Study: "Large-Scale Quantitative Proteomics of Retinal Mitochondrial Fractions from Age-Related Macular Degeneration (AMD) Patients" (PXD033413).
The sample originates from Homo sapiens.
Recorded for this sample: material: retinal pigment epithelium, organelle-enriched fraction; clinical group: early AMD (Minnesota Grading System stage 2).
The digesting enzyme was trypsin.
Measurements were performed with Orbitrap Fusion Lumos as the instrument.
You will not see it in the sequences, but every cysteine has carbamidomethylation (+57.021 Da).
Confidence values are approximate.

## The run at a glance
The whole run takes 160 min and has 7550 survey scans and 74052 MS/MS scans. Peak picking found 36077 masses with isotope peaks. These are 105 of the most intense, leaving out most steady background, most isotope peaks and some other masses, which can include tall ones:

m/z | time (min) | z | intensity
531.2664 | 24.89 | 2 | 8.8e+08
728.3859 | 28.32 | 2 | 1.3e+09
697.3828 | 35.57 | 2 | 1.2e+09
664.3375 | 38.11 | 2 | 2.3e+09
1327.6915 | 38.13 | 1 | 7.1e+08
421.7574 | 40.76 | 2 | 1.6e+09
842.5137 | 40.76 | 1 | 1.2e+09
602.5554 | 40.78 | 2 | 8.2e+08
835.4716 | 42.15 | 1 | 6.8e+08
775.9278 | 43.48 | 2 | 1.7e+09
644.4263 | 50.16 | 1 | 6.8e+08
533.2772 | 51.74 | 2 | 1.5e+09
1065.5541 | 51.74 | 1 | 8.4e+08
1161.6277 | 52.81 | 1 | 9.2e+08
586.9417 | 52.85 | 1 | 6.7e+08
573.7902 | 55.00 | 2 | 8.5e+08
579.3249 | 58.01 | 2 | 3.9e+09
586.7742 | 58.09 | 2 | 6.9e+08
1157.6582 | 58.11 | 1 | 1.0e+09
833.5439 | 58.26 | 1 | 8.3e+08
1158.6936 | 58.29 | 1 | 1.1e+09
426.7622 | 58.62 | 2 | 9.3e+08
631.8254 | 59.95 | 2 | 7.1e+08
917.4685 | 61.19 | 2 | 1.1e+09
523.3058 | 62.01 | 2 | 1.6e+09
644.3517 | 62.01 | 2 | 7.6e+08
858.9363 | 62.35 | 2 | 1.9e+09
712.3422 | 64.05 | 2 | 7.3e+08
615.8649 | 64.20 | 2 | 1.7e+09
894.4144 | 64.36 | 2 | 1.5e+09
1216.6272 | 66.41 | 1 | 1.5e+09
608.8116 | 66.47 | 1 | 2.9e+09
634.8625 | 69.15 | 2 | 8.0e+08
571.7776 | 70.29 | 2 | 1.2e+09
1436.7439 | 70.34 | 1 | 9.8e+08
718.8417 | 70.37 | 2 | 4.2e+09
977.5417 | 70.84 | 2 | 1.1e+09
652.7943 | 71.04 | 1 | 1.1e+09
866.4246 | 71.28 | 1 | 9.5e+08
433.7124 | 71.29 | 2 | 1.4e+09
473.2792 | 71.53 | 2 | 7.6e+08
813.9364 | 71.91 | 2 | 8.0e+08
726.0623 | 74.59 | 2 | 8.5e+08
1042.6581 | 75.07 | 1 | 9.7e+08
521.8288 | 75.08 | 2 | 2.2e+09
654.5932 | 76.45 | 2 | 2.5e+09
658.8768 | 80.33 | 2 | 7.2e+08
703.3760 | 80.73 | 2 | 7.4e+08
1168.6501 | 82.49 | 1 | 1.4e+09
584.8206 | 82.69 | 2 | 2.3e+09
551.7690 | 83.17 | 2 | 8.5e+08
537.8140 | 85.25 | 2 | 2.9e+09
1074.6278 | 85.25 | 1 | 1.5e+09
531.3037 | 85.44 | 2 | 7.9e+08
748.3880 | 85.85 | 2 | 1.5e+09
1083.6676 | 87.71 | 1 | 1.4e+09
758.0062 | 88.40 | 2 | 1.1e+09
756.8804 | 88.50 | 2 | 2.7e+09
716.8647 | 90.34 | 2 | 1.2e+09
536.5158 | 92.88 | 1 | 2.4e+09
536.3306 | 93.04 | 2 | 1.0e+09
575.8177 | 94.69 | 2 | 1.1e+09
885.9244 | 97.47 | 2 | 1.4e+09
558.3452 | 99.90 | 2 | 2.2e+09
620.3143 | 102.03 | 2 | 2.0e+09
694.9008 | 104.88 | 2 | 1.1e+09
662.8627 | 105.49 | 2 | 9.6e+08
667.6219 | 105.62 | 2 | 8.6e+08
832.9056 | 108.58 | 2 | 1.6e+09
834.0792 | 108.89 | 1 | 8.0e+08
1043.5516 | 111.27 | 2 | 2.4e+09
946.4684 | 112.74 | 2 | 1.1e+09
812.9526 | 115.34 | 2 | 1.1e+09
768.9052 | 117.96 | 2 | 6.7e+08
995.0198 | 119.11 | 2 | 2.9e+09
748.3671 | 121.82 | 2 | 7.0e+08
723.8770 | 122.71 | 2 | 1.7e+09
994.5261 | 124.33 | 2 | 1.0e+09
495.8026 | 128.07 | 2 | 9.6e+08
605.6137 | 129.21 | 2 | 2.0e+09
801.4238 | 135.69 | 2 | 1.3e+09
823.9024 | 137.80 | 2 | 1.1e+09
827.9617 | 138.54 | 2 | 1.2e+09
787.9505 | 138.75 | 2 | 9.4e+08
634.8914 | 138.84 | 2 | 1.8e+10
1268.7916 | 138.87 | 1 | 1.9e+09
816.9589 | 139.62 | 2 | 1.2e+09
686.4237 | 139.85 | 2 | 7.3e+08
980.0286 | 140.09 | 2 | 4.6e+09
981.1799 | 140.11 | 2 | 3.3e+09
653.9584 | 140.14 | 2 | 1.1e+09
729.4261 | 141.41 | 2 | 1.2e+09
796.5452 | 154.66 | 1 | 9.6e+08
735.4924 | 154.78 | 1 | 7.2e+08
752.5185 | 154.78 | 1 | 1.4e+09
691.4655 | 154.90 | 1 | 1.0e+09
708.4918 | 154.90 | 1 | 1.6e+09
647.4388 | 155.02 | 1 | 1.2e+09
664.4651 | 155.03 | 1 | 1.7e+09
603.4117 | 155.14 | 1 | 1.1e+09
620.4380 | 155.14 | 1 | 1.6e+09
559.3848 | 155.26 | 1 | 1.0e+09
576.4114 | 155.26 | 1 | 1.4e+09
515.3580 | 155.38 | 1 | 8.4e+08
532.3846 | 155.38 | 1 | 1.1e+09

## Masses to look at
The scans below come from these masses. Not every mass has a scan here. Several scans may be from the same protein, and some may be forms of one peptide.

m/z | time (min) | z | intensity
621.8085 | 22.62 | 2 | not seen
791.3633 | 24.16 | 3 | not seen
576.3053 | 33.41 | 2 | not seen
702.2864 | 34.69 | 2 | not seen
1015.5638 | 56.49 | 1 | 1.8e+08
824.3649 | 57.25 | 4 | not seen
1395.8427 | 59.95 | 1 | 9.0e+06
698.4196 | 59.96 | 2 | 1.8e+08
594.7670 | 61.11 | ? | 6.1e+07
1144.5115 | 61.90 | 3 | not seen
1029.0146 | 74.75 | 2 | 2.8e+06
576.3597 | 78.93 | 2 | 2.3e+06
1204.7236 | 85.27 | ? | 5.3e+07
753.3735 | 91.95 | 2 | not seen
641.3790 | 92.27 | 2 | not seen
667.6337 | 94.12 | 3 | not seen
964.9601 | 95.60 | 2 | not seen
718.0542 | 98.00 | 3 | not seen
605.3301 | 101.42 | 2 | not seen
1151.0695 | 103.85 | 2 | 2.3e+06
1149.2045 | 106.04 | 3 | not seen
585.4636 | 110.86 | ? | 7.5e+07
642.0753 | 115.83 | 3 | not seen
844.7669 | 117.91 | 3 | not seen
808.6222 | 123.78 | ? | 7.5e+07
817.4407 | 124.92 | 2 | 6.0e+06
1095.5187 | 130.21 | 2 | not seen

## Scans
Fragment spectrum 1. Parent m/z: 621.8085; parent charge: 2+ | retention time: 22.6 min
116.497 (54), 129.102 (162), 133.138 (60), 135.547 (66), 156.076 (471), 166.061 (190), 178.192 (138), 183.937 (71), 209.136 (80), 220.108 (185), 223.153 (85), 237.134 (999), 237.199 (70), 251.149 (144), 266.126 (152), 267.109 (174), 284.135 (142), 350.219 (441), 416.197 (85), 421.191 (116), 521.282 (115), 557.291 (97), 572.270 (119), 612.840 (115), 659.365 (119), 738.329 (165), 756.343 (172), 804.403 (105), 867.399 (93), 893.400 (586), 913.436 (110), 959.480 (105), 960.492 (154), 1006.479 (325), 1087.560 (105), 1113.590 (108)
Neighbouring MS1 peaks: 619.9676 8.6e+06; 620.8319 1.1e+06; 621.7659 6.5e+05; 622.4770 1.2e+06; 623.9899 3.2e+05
Peak annotations:
156.076 y1
209.136 a2
223.153 HI-CO internal
237.134 b2
251.149 HI internal
266.126 y2-H2O
267.109 y2-NH3
284.135 y2
350.219 b3
421.191 y3
572.270 y9^2+
659.365 b6
738.329 y6-H2O
756.343 y6
804.403 b7-H2O
893.400 y7
959.480 b8
1006.479 y8
Peptide matches:
#1 VHIHATYHQH, probability 0.99
From: Basigin (BSG, P35613)

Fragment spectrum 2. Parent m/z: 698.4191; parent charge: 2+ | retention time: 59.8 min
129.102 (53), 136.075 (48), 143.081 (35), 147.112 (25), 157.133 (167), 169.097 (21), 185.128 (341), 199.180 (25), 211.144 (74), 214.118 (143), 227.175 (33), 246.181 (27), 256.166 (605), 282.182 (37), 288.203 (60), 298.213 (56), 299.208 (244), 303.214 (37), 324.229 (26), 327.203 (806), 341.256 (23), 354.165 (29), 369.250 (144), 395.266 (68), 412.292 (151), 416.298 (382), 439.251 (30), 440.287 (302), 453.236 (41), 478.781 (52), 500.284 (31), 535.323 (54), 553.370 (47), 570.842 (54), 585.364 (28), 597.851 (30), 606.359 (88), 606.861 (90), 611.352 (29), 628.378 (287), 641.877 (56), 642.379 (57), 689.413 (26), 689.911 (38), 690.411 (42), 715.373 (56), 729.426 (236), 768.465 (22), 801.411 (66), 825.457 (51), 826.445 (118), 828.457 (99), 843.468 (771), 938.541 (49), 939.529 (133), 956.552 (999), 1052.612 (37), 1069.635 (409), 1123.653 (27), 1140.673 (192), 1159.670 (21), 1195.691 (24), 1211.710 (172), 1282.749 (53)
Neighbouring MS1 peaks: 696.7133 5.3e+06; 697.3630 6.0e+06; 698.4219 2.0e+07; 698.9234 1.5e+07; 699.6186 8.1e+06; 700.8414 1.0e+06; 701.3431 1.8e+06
Peak annotations:
129.102 y1-H2O
143.081 AA internal
147.112 y1
157.133 a2
185.128 b2
199.180 IL-CO internal
214.118 AAA internal
227.175 IL internal
256.166 b3
298.213 AIL internal
299.208 a4
303.214 y2
327.203 b4
369.250 AAIL internal
412.292 a5
416.298 y3
440.287 b5
478.781 y8^2+
535.323 y9^2+
553.370 b6
570.842 y10^2+
597.851 y11-NH3^2+
606.359 y11^2+
606.861 y11^2+ isotope
611.352 y5-NH3
628.378 y5
641.877 y12^2+
642.379 y12^2+ isotope
689.413 precursor-H2O^2+
689.911 precursor-NH3^2+
690.411 precursor-NH3^2+ isotope
729.426 y6
768.465 b8
825.457 y7-H2O
826.445 y7-NH3
843.468 y7
938.541 y8-H2O
939.529 y8-NH3
956.552 y8
1052.612 y9-NH3
1069.635 y9
1123.653 y10-NH3
1140.673 y10
1211.710 y11
1282.749 y12
Peptide matches:
#1 IAAAILNTPDLRK, probability 0.99
From: Aspartate aminotransferase, mitochondrial (GOT2, P00505)

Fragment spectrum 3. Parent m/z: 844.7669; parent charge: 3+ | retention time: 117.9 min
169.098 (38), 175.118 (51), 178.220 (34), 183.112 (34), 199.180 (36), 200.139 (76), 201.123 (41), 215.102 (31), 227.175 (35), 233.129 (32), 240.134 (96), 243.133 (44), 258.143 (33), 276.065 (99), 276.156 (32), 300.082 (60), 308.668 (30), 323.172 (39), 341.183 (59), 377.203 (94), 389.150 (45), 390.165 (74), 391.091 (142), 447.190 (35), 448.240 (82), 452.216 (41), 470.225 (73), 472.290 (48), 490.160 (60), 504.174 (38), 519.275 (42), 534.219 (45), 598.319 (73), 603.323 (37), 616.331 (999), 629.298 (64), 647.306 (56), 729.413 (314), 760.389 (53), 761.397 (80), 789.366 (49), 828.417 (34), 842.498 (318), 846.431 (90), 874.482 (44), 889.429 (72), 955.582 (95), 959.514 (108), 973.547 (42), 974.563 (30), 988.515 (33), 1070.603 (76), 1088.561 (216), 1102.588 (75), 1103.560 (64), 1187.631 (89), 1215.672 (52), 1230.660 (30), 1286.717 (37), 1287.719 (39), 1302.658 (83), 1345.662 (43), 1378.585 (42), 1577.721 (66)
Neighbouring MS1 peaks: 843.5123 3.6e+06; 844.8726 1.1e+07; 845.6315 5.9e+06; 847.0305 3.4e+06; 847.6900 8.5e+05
Peak annotations:
169.098 PA internal
183.112 b2-NH3
199.180 IL-CO internal
200.139 b2
201.123 SI internal
215.102 VD internal
227.175 IL internal
240.134 PAA internal
243.133 LE internal
258.143 y2-H2O
276.065 DC internal
276.156 y2
308.668 y6^2+
341.183 PAAT internal
377.203 y3
389.150 CDI internal
390.165 PYE internal
391.091 DCD internal
447.190 PYEG internal
448.240 y4
470.225 PAATE internal
490.160 VDCD internal
504.174 EVDC internal
519.275 y5
534.219 PYEGS internal
598.319 y6-H2O
616.331 y6
629.298 b6-NH3
647.306 PYEGSI internal
729.413 y7
789.366 b14^2+
828.417 b8-H2O
842.498 y8
846.431 b8
955.582 y9
959.514 b9
1070.603 y10
1088.561 b10
1187.631 b11
1302.658 b12
1345.662 y12
1577.721 b14
Peptide matches:
#1 AKPYEGSILEVDCDILIPAATEK, probability 0.99
From: Glutamate dehydrogenase 2, mitochondrial (GLUD2, P49448)

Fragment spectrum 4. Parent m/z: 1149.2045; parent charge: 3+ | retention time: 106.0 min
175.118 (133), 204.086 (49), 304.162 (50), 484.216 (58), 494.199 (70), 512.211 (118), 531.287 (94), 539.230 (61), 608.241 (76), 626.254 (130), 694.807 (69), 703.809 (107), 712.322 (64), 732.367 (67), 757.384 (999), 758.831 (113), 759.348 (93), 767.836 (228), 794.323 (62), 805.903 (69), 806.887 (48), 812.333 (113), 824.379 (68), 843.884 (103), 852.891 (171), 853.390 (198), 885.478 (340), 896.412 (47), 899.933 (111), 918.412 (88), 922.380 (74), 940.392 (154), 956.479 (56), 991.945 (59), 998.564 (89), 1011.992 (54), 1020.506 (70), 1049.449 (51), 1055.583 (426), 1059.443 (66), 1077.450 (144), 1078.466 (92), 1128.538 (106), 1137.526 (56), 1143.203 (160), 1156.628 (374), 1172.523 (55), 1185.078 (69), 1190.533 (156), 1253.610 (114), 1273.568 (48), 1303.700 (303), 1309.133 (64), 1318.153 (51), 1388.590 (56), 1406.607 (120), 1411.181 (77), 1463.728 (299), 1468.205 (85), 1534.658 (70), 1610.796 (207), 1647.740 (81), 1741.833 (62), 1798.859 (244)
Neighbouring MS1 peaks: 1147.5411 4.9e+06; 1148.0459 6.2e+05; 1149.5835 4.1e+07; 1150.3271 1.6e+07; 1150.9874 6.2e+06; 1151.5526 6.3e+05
Peak annotations:
175.118 y1
304.162 y2
484.216 a5
494.199 b5-H2O
512.211 b5
531.287 y4
539.230 b9^2+
608.241 b6-H2O
626.254 b6
694.807 b12-H2O^2+
703.809 b12^2+
732.367 y12^2+
757.384 y6
758.831 b13-H2O^2+
767.836 b13^2+
794.323 b7-H2O
805.903 y13^2+
812.333 b7
824.379 b14^2+
843.884 b15-H2O^2+
852.891 b15^2+
853.390 b15^2+ isotope
885.478 y7
899.933 y15^2+
918.412 b16^2+
922.380 b8-H2O
940.392 b8
956.479 y16^2+
991.945 b17^2+
998.564 y8
1011.992 y17-NH3^2+
1020.506 y17^2+
1049.449 a9
1055.583 y9
1059.443 b9-H2O
1077.450 b9
1128.538 y19^2+
1143.203 precursor-H2O^3+
1156.628 y10
1172.523 b10-H2O
1185.078 y20^2+
1190.533 b10
1253.610 y21^2+
1273.568 b11-H2O
1303.700 y11
1309.133 y22-NH3^2+
1388.590 b12-H2O
1406.607 b12
1463.728 y12
1534.658 b13
1610.796 y13
1647.740 b14
1741.833 y14
1798.859 y15
Peptide matches:
#1 EGSTHNWQHITDQIGMFCFTGLKPEQVER, probability 0.99
From: Aspartate aminotransferase, mitochondrial (GOT2, P00505)

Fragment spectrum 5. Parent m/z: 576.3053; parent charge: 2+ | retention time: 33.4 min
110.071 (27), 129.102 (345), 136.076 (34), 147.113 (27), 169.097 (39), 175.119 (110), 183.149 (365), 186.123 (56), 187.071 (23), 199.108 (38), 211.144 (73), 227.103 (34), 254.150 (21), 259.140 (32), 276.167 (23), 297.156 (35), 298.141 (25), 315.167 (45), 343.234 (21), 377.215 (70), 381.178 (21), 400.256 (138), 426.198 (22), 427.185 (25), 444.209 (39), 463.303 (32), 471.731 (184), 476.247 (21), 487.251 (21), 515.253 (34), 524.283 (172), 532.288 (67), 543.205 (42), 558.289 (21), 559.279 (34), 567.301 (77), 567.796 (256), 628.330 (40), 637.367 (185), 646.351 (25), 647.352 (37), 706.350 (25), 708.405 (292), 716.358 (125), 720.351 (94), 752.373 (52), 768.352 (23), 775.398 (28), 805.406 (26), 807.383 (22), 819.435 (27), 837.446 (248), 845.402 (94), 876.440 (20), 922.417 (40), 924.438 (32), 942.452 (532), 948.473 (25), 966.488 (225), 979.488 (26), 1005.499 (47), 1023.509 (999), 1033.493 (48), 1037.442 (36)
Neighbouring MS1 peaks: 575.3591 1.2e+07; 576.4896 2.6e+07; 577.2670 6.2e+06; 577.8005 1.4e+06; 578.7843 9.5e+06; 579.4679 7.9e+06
Peak annotations:
169.097 b2-NH3
175.119 y1
186.123 b2
187.071 GE internal
259.140 y2-NH3
276.167 y2
297.156 b3-H2O
298.141 b3-NH3
315.167 b3
377.215 y3
426.198 b4-H2O
427.185 b4-NH3
444.209 b4
524.283 y4
567.301 precursor-H2O^2+
567.796 precursor-NH3^2+
628.330 b6
637.367 y5
708.405 y6
775.398 b7
819.435 y7-H2O
837.446 y7
876.440 b8
948.473 y8-H2O
966.488 y8
1005.499 y9-H2O
1023.509 y9
Peptide matches:
#1 KGEEALFTTR, probability 0.99
From: Translocation protein SEC62 (SEC62, Q99442)

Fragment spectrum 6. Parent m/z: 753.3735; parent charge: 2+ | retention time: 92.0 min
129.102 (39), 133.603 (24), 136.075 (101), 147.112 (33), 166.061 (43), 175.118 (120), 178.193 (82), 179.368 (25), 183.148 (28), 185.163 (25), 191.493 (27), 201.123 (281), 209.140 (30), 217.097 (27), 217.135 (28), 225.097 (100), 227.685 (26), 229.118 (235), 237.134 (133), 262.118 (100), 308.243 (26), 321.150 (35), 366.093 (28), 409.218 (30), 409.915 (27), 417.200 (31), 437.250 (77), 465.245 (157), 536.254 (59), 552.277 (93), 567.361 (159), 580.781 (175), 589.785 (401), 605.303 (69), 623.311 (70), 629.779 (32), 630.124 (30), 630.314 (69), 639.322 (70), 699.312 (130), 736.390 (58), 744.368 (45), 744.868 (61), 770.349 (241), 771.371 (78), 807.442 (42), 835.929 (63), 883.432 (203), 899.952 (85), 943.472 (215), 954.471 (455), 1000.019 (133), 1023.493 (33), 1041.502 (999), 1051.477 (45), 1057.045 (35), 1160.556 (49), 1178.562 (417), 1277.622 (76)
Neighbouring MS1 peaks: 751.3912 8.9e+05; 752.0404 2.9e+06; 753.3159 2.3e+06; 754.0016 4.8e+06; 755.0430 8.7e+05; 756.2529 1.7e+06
Peak annotations:
136.075 immonium Y
175.118 y1
201.123 a2
209.140 VH-CO internal
225.097 HS internal
229.118 b2
237.134 VH internal
409.218 HSAL internal
437.250 a4
465.245 b4
536.254 y4
552.277 b5
580.781 y10-H2O^2+
589.785 y10^2+
605.303 b6-H2O
623.311 b6
630.314 y11-H2O^2+
639.322 y11^2+
699.312 y5
744.368 precursor-H2O^2+
744.868 precursor-NH3^2+
770.349 y6
807.442 b8
883.432 y7
954.471 y8
1023.493 y9-H2O
1041.502 y9
1160.556 y10-H2O
1178.562 y10
1277.622 y11
Peptide matches:
#1 DIVHSALAYTMER, probability 0.99
From: Glutamate dehydrogenase 2, mitochondrial (GLUD2, P49448)

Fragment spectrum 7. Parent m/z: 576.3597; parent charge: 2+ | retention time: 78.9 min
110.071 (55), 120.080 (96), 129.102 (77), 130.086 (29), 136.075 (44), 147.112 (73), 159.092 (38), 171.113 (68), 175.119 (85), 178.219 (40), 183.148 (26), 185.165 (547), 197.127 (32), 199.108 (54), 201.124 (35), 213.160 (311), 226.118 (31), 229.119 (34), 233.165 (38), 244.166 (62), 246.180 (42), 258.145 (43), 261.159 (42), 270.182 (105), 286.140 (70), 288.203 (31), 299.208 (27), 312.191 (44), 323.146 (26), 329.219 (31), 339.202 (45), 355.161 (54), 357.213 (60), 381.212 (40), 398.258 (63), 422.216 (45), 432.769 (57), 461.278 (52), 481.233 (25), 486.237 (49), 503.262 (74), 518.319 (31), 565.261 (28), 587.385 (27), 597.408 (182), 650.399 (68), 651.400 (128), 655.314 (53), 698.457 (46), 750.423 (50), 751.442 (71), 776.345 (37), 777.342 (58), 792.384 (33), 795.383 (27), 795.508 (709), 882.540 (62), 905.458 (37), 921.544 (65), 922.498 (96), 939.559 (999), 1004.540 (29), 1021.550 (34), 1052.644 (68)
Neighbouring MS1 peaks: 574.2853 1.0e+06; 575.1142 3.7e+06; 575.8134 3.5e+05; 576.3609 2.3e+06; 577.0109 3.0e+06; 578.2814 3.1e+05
Peak annotations:
171.113 LG internal
175.119 y1
185.165 a2
199.108 PT internal
213.160 b2
258.145 LGS internal
270.182 b3
286.140 SPT internal
288.203 y2
299.208 y5^2+
312.191 TPL internal
329.219 a4
339.202 b4-H2O
357.213 b4
398.258 y7^2+
432.769 y8-H2O^2+
461.278 y9-H2O^2+
597.408 y5
698.457 y6
795.508 y7
882.540 y8
921.544 y9-H2O
939.559 y9
1052.644 y10
Peptide matches:
#1 VLGSPTPLVLR, probability 0.99
From: Contactin-3 (CNTN3, Q9P232)

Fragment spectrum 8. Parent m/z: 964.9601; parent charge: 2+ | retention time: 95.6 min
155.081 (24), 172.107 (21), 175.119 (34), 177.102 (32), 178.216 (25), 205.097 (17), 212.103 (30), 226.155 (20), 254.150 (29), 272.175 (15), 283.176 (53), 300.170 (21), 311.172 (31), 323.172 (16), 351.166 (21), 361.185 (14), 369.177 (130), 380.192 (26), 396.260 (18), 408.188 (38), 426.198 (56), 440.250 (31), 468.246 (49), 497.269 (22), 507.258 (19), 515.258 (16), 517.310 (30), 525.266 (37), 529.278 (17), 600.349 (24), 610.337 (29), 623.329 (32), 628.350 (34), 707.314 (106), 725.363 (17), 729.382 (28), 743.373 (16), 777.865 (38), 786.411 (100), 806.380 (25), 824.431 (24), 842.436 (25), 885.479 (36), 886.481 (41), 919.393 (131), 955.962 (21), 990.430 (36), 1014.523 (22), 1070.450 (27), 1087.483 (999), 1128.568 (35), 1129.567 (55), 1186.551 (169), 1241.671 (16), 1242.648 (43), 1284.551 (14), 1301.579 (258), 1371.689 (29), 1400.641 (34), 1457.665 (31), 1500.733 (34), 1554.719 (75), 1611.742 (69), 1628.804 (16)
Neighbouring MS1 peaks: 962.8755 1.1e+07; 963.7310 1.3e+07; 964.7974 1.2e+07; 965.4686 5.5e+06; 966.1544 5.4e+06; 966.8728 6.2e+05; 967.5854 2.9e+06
Peak annotations:
155.081 GP internal
175.119 y1
177.102 a2
205.097 b2
212.103 GPG internal
254.150 PGV internal
300.170 b3-H2O
311.172 GPGV internal
361.185 y3
369.177 PGVD internal
468.246 PGVDV internal
529.278 b6
600.349 a7
610.337 b7-H2O
628.350 b7
707.314 y6
725.363 b8-H2O
743.373 b8
777.865 y15^2+
806.380 y16^2+
824.431 b9-H2O
842.436 b9
919.393 y8
955.962 precursor-H2O^2+
990.430 y9
1070.450 y10-NH3
1087.483 y10
1186.551 y11
1284.551 y12-NH3
1301.579 y12
1400.641 y13
1457.665 y14
1554.719 y15
1611.742 y16
Peptide matches:
#1 GFIGPGVDVPAPDMNTGER, probability 0.99
From: Glutamate dehydrogenase 2, mitochondrial (GLUD2, P49448)

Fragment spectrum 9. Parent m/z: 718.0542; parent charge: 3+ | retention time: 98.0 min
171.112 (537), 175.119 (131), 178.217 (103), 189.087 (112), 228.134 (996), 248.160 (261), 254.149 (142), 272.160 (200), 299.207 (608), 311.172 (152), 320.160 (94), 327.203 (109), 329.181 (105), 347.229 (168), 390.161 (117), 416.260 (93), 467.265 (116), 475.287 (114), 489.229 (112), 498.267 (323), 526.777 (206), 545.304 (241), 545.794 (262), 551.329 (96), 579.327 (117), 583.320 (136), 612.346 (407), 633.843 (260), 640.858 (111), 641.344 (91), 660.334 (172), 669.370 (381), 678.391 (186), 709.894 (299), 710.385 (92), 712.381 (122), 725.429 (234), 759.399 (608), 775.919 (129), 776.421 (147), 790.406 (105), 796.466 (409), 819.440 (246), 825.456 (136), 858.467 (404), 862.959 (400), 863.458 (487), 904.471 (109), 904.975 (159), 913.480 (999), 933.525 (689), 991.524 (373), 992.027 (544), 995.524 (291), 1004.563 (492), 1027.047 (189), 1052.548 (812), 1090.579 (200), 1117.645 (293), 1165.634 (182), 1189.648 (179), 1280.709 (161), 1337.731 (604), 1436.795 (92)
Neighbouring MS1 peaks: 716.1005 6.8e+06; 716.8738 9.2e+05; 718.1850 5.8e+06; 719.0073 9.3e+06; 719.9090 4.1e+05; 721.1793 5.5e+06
Peak annotations:
171.112 b2
189.087 TS internal
228.134 b3
248.160 y2
299.207 a4
311.172 QVT-H2O internal
320.160 VGY internal
327.203 b4
329.181 QVT internal
347.229 y3
390.161 TSSN internal
467.265 y8^2+
475.287 y4
612.346 y5
640.858 y11^2+
669.370 y12^2+
709.894 y13-H2O^2+
710.385 y13-NH3^2+
712.381 precursor-NH3^3+
725.429 y6
775.919 y14^2+
776.421 y14^2+ isotope
796.466 y7
819.440 y15^2+
862.959 y16^2+
863.458 y16^2+ isotope
904.471 y17-H2O^2+
904.975 y17-NH3^2+
913.480 y17^2+
933.525 y8
991.524 y19^2+
992.027 y19^2+ isotope
1004.563 y9
1027.047 y20^2+
1117.645 y10
1280.709 y11
1337.731 y12
1436.795 y13
Peptide matches:
#1 VAGVTSSNVGYLAHAIHQVTK, probability 0.99
From: Aspartate aminotransferase, mitochondrial (GOT2, P00505)

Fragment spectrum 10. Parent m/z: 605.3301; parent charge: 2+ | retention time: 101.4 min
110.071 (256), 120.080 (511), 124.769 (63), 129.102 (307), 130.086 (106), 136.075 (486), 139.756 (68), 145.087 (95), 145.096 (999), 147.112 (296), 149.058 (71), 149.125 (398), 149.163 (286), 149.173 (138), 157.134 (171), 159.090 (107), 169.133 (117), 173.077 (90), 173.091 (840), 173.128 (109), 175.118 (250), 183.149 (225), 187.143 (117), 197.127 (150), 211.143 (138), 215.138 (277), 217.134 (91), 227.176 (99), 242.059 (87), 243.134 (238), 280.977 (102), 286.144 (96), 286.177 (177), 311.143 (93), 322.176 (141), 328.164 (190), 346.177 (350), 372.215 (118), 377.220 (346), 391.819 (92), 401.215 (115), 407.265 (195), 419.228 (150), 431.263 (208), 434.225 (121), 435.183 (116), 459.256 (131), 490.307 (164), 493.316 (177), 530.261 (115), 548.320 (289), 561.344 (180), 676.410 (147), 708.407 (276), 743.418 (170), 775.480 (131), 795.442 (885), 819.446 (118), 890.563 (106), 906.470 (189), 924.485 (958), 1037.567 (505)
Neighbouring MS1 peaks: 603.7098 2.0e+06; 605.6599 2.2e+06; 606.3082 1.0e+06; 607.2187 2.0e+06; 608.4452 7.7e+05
Peak annotations:
120.080 immonium F
129.102 y1-H2O
130.086 y1-NH3
145.096 a2
147.112 y1
173.091 b2
215.138 IE-CO internal
243.134 IE internal
286.177 b3
377.220 y3
419.228 SFAL internal
435.183 ESFA internal
490.307 y4
561.344 y5
708.407 y6
795.442 y7
906.470 y8-H2O
924.485 y8
1037.567 y9
Peptide matches:
#1 TAIESFALMVK, probability 0.99
From: Guanine nucleotide exchange factor DBS (MCF2L, O15068)

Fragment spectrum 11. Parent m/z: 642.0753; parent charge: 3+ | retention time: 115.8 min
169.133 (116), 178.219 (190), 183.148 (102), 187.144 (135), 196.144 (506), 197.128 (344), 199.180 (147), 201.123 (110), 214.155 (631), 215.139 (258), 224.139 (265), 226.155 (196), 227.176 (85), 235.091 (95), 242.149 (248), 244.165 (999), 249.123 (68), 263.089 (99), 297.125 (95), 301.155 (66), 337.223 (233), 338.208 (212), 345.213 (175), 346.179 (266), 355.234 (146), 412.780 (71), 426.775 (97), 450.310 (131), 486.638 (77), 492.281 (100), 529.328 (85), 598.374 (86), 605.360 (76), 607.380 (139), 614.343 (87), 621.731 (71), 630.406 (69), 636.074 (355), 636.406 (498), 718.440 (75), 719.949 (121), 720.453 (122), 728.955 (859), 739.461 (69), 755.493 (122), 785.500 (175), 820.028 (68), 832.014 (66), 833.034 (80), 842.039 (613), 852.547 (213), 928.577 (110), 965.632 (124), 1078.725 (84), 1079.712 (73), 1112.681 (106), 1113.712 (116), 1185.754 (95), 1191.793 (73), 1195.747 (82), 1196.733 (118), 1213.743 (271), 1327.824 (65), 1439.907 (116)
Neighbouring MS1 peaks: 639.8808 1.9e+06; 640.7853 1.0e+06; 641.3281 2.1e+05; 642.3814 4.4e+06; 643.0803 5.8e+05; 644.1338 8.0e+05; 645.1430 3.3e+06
Peak annotations:
199.180 IL-CO internal
214.155 a2
224.139 b2-H2O
226.155 y2-H2O
227.176 IL internal
242.149 b2
244.165 y2
249.123 FT internal
337.223 b3-H2O
338.208 b3-NH3
345.213 y3
355.234 b3
450.310 b4-H2O
492.281 y4
529.328 PFRK internal
605.360 y5
636.074 precursor-H2O^3+
636.406 precursor-NH3^3+
719.949 y12-H2O^2+
720.453 y12-H2O^2+ isotope
728.955 y12^2+
739.461 PFRKPL internal
785.500 y13^2+
833.034 y14-H2O^2+
842.039 y14^2+
1195.747 y10-NH3
Peptide matches:
#1 QILLPFRKPLIIFTPK, probability 0.99
From: 2-oxoglutarate dehydrogenase complex component E1 (OGDH, Q02218) (or a close relative)

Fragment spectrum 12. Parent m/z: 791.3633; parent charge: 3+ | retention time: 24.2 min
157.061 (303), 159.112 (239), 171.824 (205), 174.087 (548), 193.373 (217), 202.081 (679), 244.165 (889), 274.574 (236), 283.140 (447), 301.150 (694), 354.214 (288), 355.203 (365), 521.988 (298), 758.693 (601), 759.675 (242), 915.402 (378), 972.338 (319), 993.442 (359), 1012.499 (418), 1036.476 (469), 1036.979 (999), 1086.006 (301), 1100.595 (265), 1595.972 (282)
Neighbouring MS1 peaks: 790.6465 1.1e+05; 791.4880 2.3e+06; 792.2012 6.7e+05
Peak annotations:
174.087 a2
202.081 b2
244.165 y2
283.140 b3-H2O
301.150 b3
354.214 y3-H2O
355.203 y3-NH3
1036.476 y18^2+
1036.979 y18^2+ isotope
1086.006 y19^2+
1100.595 y10
Peptide matches:
#1 NSVSSCDQEHQSALEEAKQPK, probability 0.60
#2 other, probability 0.40
From: SPARC-related modular calcium-binding protein 2 (SMOC2, Q9H3U7), if the peptide is right

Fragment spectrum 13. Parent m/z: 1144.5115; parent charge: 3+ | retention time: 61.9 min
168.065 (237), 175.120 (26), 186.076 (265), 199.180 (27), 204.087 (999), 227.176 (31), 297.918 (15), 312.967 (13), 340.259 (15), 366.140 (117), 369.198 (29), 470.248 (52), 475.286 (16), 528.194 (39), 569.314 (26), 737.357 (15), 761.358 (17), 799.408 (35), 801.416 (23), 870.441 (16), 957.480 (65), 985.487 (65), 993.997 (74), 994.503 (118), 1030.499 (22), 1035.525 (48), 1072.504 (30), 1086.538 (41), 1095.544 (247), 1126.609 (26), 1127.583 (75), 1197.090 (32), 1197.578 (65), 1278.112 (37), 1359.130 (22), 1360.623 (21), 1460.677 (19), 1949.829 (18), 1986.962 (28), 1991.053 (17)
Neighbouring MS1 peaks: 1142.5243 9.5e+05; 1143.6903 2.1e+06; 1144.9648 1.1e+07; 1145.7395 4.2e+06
Peak annotations:
168.065 oxonium HexNAc-2H2O
175.120 y1
186.076 oxonium HexNAc-H2O
199.180 a2
204.087 oxonium HexNAc
227.176 b2
340.259 b3
366.140 oxonium HexHexNAc
369.198 y3
470.248 y4
528.194 oxonium Hex2HexNAc
569.314 y5
799.408 y7
870.441 y8
957.480 y9
993.997 Y0^2+
994.503 Y0^2+ isotope
1072.504 y10
1095.544 Y1^2+
1197.090 Y2^2+
1278.112 Y3^2+
1359.130 Y4^2+
1986.962 Y0
Peptide matches:
#1 ILLTCSLNDSATEVTGHR carrying about 1445 Da of N-glycan of unsettled composition, probability 0.90
From: Basigin (BSG, P35613)

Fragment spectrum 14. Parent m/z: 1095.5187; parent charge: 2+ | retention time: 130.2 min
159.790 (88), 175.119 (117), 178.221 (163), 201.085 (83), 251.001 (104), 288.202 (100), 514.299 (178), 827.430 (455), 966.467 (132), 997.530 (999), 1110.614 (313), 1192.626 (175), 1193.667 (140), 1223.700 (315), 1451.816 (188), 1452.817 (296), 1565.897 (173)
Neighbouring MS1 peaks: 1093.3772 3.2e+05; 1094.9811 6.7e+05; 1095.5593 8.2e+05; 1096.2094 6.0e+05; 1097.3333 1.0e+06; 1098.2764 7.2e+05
Peak annotations:
175.119 y1
827.430 b7
997.530 b9
Peptide matches:
#1 DHISRAFAVQFDSPEWER, probability 0.60
#2 other, probability 0.40
From: SH2 domain-containing adapter protein D (SHD, Q96IW2), if the peptide is right
Another precursor seems to contribute: MKDSYIEVLLPLGSEPELR, 2+, precursor 1095.08. Ions: y2 288.202, y4 514.299, b8 966.467, y10 1110.614, b10 1192.626, y11 1223.700, y13 1451.816

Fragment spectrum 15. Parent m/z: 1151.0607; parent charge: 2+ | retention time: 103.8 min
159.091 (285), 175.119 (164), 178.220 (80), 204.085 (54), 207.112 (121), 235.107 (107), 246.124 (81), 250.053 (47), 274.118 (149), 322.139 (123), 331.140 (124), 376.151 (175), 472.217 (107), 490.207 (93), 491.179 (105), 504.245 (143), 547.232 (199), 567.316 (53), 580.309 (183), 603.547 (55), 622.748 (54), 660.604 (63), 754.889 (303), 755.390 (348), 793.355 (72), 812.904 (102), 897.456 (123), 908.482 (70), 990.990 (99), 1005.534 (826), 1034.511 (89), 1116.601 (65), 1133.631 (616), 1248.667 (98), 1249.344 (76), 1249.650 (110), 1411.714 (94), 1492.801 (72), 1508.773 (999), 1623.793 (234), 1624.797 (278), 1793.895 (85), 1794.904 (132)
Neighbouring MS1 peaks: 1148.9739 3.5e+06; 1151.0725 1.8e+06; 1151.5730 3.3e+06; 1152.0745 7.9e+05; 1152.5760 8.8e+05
Peak annotations:
159.091 immonium W
175.119 y1
207.112 a2
235.107 b2
246.124 SW-CO internal
274.118 SW internal
322.139 b3
331.140 SWG internal
376.151 DPY internal
472.217 WGID internal
490.207 b4-H2O
491.179 DPYD internal
504.245 PYDK internal
547.232 b5-H2O
567.316 y9^2+
580.309 y4
754.889 y12^2+
755.390 y12^2+ isotope
793.355 b7
897.456 y15^2+
908.482 y7
1005.534 y8
1116.601 y9-NH3
1133.631 y9
1248.667 y10
1411.714 y11
1508.773 y12
1623.793 y13
1624.797 y13 isotope
1793.895 y15
1794.904 y15 isotope
Peptide matches:
#1 SFSWGIDPYDKPNTIYIER, probability 0.99
From: Sortilin-related receptor (SORL1, Q92673)

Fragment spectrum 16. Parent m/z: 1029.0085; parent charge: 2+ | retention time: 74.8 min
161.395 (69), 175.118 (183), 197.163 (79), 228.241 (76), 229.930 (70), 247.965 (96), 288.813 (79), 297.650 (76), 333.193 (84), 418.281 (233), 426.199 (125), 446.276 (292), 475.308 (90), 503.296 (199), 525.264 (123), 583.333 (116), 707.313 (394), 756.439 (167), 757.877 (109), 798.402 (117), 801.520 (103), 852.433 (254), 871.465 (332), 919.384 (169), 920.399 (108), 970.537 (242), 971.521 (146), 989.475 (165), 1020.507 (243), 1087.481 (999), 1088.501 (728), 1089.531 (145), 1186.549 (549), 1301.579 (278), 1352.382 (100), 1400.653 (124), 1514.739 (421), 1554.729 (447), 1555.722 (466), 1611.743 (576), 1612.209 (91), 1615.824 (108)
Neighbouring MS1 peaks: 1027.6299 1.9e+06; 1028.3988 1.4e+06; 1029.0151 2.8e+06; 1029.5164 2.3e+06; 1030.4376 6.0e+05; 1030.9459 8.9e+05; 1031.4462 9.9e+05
Against scan 8, this peptide measures about 128.10 Da heavier. The peaks in common include scan 8's y6, y8, y10, y11, y12, y13, y15 and y16. Shifted by that mass: that scan's b2 to 333.193 (b3 here), b7 to 756.439 (b8 here), b8 to 871.465 (b9 here), b9 to 970.537 (b10 here).
Peak annotations:
175.118 y1
333.193 b3
418.281 a4
446.276 b4
503.296 b5
707.313 y6
756.439 b8
798.402 b16^2+
871.465 b9
919.384 y8
970.537 b10
1087.481 y10
1186.549 y11
1301.579 y12
1400.653 y13
1554.729 y15
1555.722 y15 isotope
1611.743 y16
Peptide matches:
#1 KGFIGPGVDVPAPDMNTGER, probability 0.99
From: Glutamate dehydrogenase 2, mitochondrial (GLUD2, P49448)

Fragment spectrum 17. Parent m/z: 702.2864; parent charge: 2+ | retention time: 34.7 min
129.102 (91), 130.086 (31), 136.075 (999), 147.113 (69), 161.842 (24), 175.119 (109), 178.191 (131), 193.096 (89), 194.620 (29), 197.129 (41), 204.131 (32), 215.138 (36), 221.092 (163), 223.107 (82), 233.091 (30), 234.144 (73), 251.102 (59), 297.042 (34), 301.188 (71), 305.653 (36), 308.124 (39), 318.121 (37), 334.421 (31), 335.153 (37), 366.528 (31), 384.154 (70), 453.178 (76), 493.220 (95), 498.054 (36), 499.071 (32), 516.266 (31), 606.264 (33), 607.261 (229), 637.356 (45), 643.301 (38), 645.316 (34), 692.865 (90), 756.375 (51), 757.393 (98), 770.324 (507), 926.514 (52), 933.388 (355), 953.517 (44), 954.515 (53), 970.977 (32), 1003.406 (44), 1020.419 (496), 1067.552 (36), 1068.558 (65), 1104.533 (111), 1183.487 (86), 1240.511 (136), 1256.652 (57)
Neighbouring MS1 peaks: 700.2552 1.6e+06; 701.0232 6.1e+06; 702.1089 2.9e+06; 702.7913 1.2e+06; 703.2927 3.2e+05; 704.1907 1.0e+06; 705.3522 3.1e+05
Peak annotations:
136.075 immonium Y
175.119 y1
193.096 a2
221.092 b2
223.107 YS-CO internal
233.091 YS-H2O internal
251.102 YS internal
308.124 GYS internal
318.121 y2-NH3
335.153 y2
384.154 b3
453.178 b4-H2O
493.220 y4
607.261 y5
770.324 y6
933.388 y7
1020.419 y8
1183.487 y9
1240.511 y10
Peptide matches:
#1 YGYSYYNSACR, probability 0.99
From: Transmembrane protein 176A (TMEM176A, Q96HP8)

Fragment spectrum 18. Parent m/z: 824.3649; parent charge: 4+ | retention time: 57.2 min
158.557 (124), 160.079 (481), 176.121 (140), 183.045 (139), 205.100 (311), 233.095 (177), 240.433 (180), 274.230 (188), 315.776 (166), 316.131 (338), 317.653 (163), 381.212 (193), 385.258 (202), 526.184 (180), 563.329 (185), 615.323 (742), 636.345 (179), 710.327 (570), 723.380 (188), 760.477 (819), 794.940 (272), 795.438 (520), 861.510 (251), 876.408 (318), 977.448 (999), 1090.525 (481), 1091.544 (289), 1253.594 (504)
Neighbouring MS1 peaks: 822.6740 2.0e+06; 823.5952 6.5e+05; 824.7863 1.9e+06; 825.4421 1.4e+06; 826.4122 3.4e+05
Peak annotations:
205.100 a2
233.095 b2
316.131 b3-H2O
381.212 y3
615.323 y5
876.408 y7
977.448 y8
1090.525 y9
1253.594 y10
Peptide matches:
#1 MTTACSPHNPQCTADLGAQYITCTPHYAK, probability 0.90
From: Renalase (RNLS, Q5VYX0)

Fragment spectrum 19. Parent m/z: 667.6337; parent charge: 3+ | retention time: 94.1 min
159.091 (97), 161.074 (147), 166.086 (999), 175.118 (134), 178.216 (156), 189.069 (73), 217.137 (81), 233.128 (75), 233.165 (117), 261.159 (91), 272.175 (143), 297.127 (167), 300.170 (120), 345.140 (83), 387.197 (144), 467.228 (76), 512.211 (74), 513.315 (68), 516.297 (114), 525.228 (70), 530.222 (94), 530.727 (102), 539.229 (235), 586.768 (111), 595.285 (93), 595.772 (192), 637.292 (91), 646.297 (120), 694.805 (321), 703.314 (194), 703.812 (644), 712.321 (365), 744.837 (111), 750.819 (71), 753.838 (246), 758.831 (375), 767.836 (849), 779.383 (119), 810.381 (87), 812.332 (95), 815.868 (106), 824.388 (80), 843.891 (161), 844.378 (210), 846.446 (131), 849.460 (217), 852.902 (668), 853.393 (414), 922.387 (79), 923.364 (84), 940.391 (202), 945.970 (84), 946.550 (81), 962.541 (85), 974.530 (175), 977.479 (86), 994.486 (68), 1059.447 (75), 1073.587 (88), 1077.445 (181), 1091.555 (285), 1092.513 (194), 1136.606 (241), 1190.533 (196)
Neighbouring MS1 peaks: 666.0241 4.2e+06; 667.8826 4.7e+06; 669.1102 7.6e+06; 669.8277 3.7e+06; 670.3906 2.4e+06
Compared with scan 4, this peptide measures about 1444.71 Da lighter. Recurring here: scan 4's b8, b9, b9^2+, b10, b12^2+, b13^2+, b14^2+ and b15^2+. Shifted by that mass: that scan's y13 to 166.086 (y1 here), y14 to 297.127 (y2 here).
Peak annotations:
159.091 immonium W
161.074 GM-CO internal
166.086 y1
189.069 GM internal
297.127 y2
345.140 TDQ internal
467.228 y4
512.211 b5
530.222 b9-H2O^2+
530.727 b9-H2O^2+ isotope
539.229 b9^2+
586.768 b10-H2O^2+
595.285 y5
595.772 b10^2+
637.292 b11-H2O^2+
646.297 b11^2+
694.805 b12-H2O^2+
703.812 b12^2+
758.831 b13-H2O^2+
767.836 b13^2+
812.332 b7
815.868 b14-NH3^2+
824.388 b14^2+
843.891 b15-H2O^2+
844.378 b15-NH3^2+
852.902 b15^2+
922.387 b8-H2O
923.364 b8-NH3
940.391 b8
1059.447 b9-H2O
1077.445 b9
1190.533 b10
Peptide matches:
#1 EGSTHNWQHITDQIGMF, probability 0.99
From: Aspartate aminotransferase, mitochondrial (GOT2, P00505)

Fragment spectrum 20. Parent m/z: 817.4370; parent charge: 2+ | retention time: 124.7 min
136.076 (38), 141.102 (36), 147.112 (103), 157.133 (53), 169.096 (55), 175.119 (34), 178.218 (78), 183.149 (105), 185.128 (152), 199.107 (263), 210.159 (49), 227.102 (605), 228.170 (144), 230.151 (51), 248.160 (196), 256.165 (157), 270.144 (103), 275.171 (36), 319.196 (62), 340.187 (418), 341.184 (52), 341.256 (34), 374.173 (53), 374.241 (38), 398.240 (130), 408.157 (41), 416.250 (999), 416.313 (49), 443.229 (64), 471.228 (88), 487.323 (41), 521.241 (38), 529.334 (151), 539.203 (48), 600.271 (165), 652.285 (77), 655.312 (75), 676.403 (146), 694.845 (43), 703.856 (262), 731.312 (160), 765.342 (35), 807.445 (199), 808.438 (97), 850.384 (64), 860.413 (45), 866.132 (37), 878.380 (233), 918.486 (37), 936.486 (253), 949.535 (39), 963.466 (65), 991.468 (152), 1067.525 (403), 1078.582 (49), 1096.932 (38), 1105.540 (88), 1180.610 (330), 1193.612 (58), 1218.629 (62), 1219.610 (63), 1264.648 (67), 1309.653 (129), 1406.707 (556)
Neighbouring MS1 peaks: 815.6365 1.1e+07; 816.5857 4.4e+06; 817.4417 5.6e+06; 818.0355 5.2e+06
Peak annotations:
141.102 PA-CO internal
147.112 y1
169.096 PA internal
199.107 PE-CO internal
210.159 b2-H2O
227.102 PE internal
228.170 b2
230.151 y2-H2O
248.160 y2
270.144 PAT internal
319.196 y3
340.187 PEL internal
374.173 ELM internal
398.240 y4-H2O
408.157 EMF internal
416.250 y4
471.228 b8-NH3^2+
521.241 EMFL internal
529.334 y5
539.203 MEMF internal
600.271 PELME internal
676.403 y6
694.845 y12-H2O^2+
703.856 y12^2+
731.312 PELMEM internal
807.445 y7
808.438 precursor-H2O^2+
936.486 y8
1067.525 y9
1105.540 b9
1180.610 y10
1218.629 b10
1309.653 y11
1406.707 y12
Peptide matches:
#1 KVPELMEMFLPATK, probability 0.99
From: AP-1 complex subunit gamma-1 (AP1G1, O43747)

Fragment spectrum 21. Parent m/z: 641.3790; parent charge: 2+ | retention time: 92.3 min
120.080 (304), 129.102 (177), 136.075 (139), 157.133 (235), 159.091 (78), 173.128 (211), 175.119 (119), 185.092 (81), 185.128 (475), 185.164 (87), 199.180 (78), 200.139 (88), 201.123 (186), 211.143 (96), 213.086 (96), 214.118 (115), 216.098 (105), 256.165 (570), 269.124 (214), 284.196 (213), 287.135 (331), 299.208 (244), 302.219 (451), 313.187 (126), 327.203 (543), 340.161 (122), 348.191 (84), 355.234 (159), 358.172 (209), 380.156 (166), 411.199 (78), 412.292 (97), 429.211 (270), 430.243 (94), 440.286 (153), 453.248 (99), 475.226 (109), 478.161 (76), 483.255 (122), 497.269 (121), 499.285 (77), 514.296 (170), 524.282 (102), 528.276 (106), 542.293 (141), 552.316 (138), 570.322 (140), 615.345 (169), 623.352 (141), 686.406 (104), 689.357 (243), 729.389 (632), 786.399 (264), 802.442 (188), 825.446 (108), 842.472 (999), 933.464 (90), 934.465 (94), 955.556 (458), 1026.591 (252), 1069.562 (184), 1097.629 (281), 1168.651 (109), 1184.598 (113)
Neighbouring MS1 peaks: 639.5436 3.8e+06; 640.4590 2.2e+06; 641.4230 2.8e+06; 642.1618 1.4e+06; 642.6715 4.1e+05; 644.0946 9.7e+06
Peak annotations:
157.133 a2
185.092 PD-CO internal
185.128 b2
213.086 PD internal
214.118 AAA internal
216.098 NT internal
256.165 b3
299.208 a4
302.219 y2
327.203 b4
412.292 a5
440.286 b5
497.269 y4-NH3
514.296 y4
615.345 y5
729.389 y6
825.446 y7-NH3
842.472 y7
955.556 y8
1026.591 y9
1097.629 y10
Peptide matches:
#1 IAAAILNTPDLR[Methyl], probability 0.50
#2 IAAAILNTPD[Methyl]LR, probability 0.15
#3 other, probability 0.35
The site of the modification is ambiguous.
From: Aspartate aminotransferase, mitochondrial (GOT2, P00505), if the peptide is right

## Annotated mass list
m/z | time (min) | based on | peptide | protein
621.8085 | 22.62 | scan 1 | VHIHATYHQH | BSG
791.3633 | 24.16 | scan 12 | NSVSSCDQEHQSALEEAKQPK (uncertain) | SMOC2, if the peptide is right
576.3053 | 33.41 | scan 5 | KGEEALFTTR | SEC62
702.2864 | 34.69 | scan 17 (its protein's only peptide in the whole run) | YGYSYYNSACR | TMEM176A (rests on one peptide)
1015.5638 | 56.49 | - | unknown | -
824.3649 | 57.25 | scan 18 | MTTACSPHNPQCTADLGAQYITCTPHYAK | RNLS
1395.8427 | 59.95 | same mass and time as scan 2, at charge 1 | IAAAILNTPDLRK | GOT2
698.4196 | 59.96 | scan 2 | IAAAILNTPDLRK | GOT2
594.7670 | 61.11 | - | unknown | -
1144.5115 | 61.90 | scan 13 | ILLTCSLNDSATEVTGHR carrying about 1445 Da of N-glycan of unsettled composition | BSG
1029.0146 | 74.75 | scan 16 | KGFIGPGVDVPAPDMNTGER | GLUD2
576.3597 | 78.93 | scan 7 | VLGSPTPLVLR | CNTN3
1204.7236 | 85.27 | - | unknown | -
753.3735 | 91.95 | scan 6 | DIVHSALAYTMER | GLUD2
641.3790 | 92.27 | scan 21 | IAAAILNTPDLR[Methyl] (only a guess) | GOT2, if the peptide is right
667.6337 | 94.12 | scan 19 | EGSTHNWQHITDQIGMF | GOT2
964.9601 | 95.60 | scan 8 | GFIGPGVDVPAPDMNTGER | GLUD2
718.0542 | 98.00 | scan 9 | VAGVTSSNVGYLAHAIHQVTK | GOT2
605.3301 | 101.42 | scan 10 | TAIESFALMVK | MCF2L
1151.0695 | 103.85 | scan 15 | SFSWGIDPYDKPNTIYIER | SORL1
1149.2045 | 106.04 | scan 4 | EGSTHNWQHITDQIGMFCFTGLKPEQVER | GOT2
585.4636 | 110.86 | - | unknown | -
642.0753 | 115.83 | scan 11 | QILLPFRKPLIIFTPK | OGDH (or a close relative)
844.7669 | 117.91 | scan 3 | AKPYEGSILEVDCDILIPAATEK | GLUD2
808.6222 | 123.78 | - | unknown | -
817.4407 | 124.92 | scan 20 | KVPELMEMFLPATK | AP1G1
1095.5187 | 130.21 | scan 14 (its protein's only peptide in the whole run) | DHISRAFAVQFDSPEWER (uncertain) | SHD, if the peptide is right (rests on one peptide)

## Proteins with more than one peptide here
- Scans 1 and 13: 2 peptides of Basigin (BSG, P35613). These scans cover residues 79-88 and 153-170 of its 385 residues.
- Scans 2, 4, 9 and 19: 4 peptides of Aspartate aminotransferase, mitochondrial (GOT2, P00505). These scans cover residues 326-338, 365-393 and 410-430 of its 430 residues. Scan 21 may belong here too.
- Scans 3, 6, 8 and 16: 4 peptides of Glutamate dehydrogenase 2, mitochondrial (GLUD2, P49448). These scans cover residues 212-231, 364-386 and 504-516 of its 558 residues.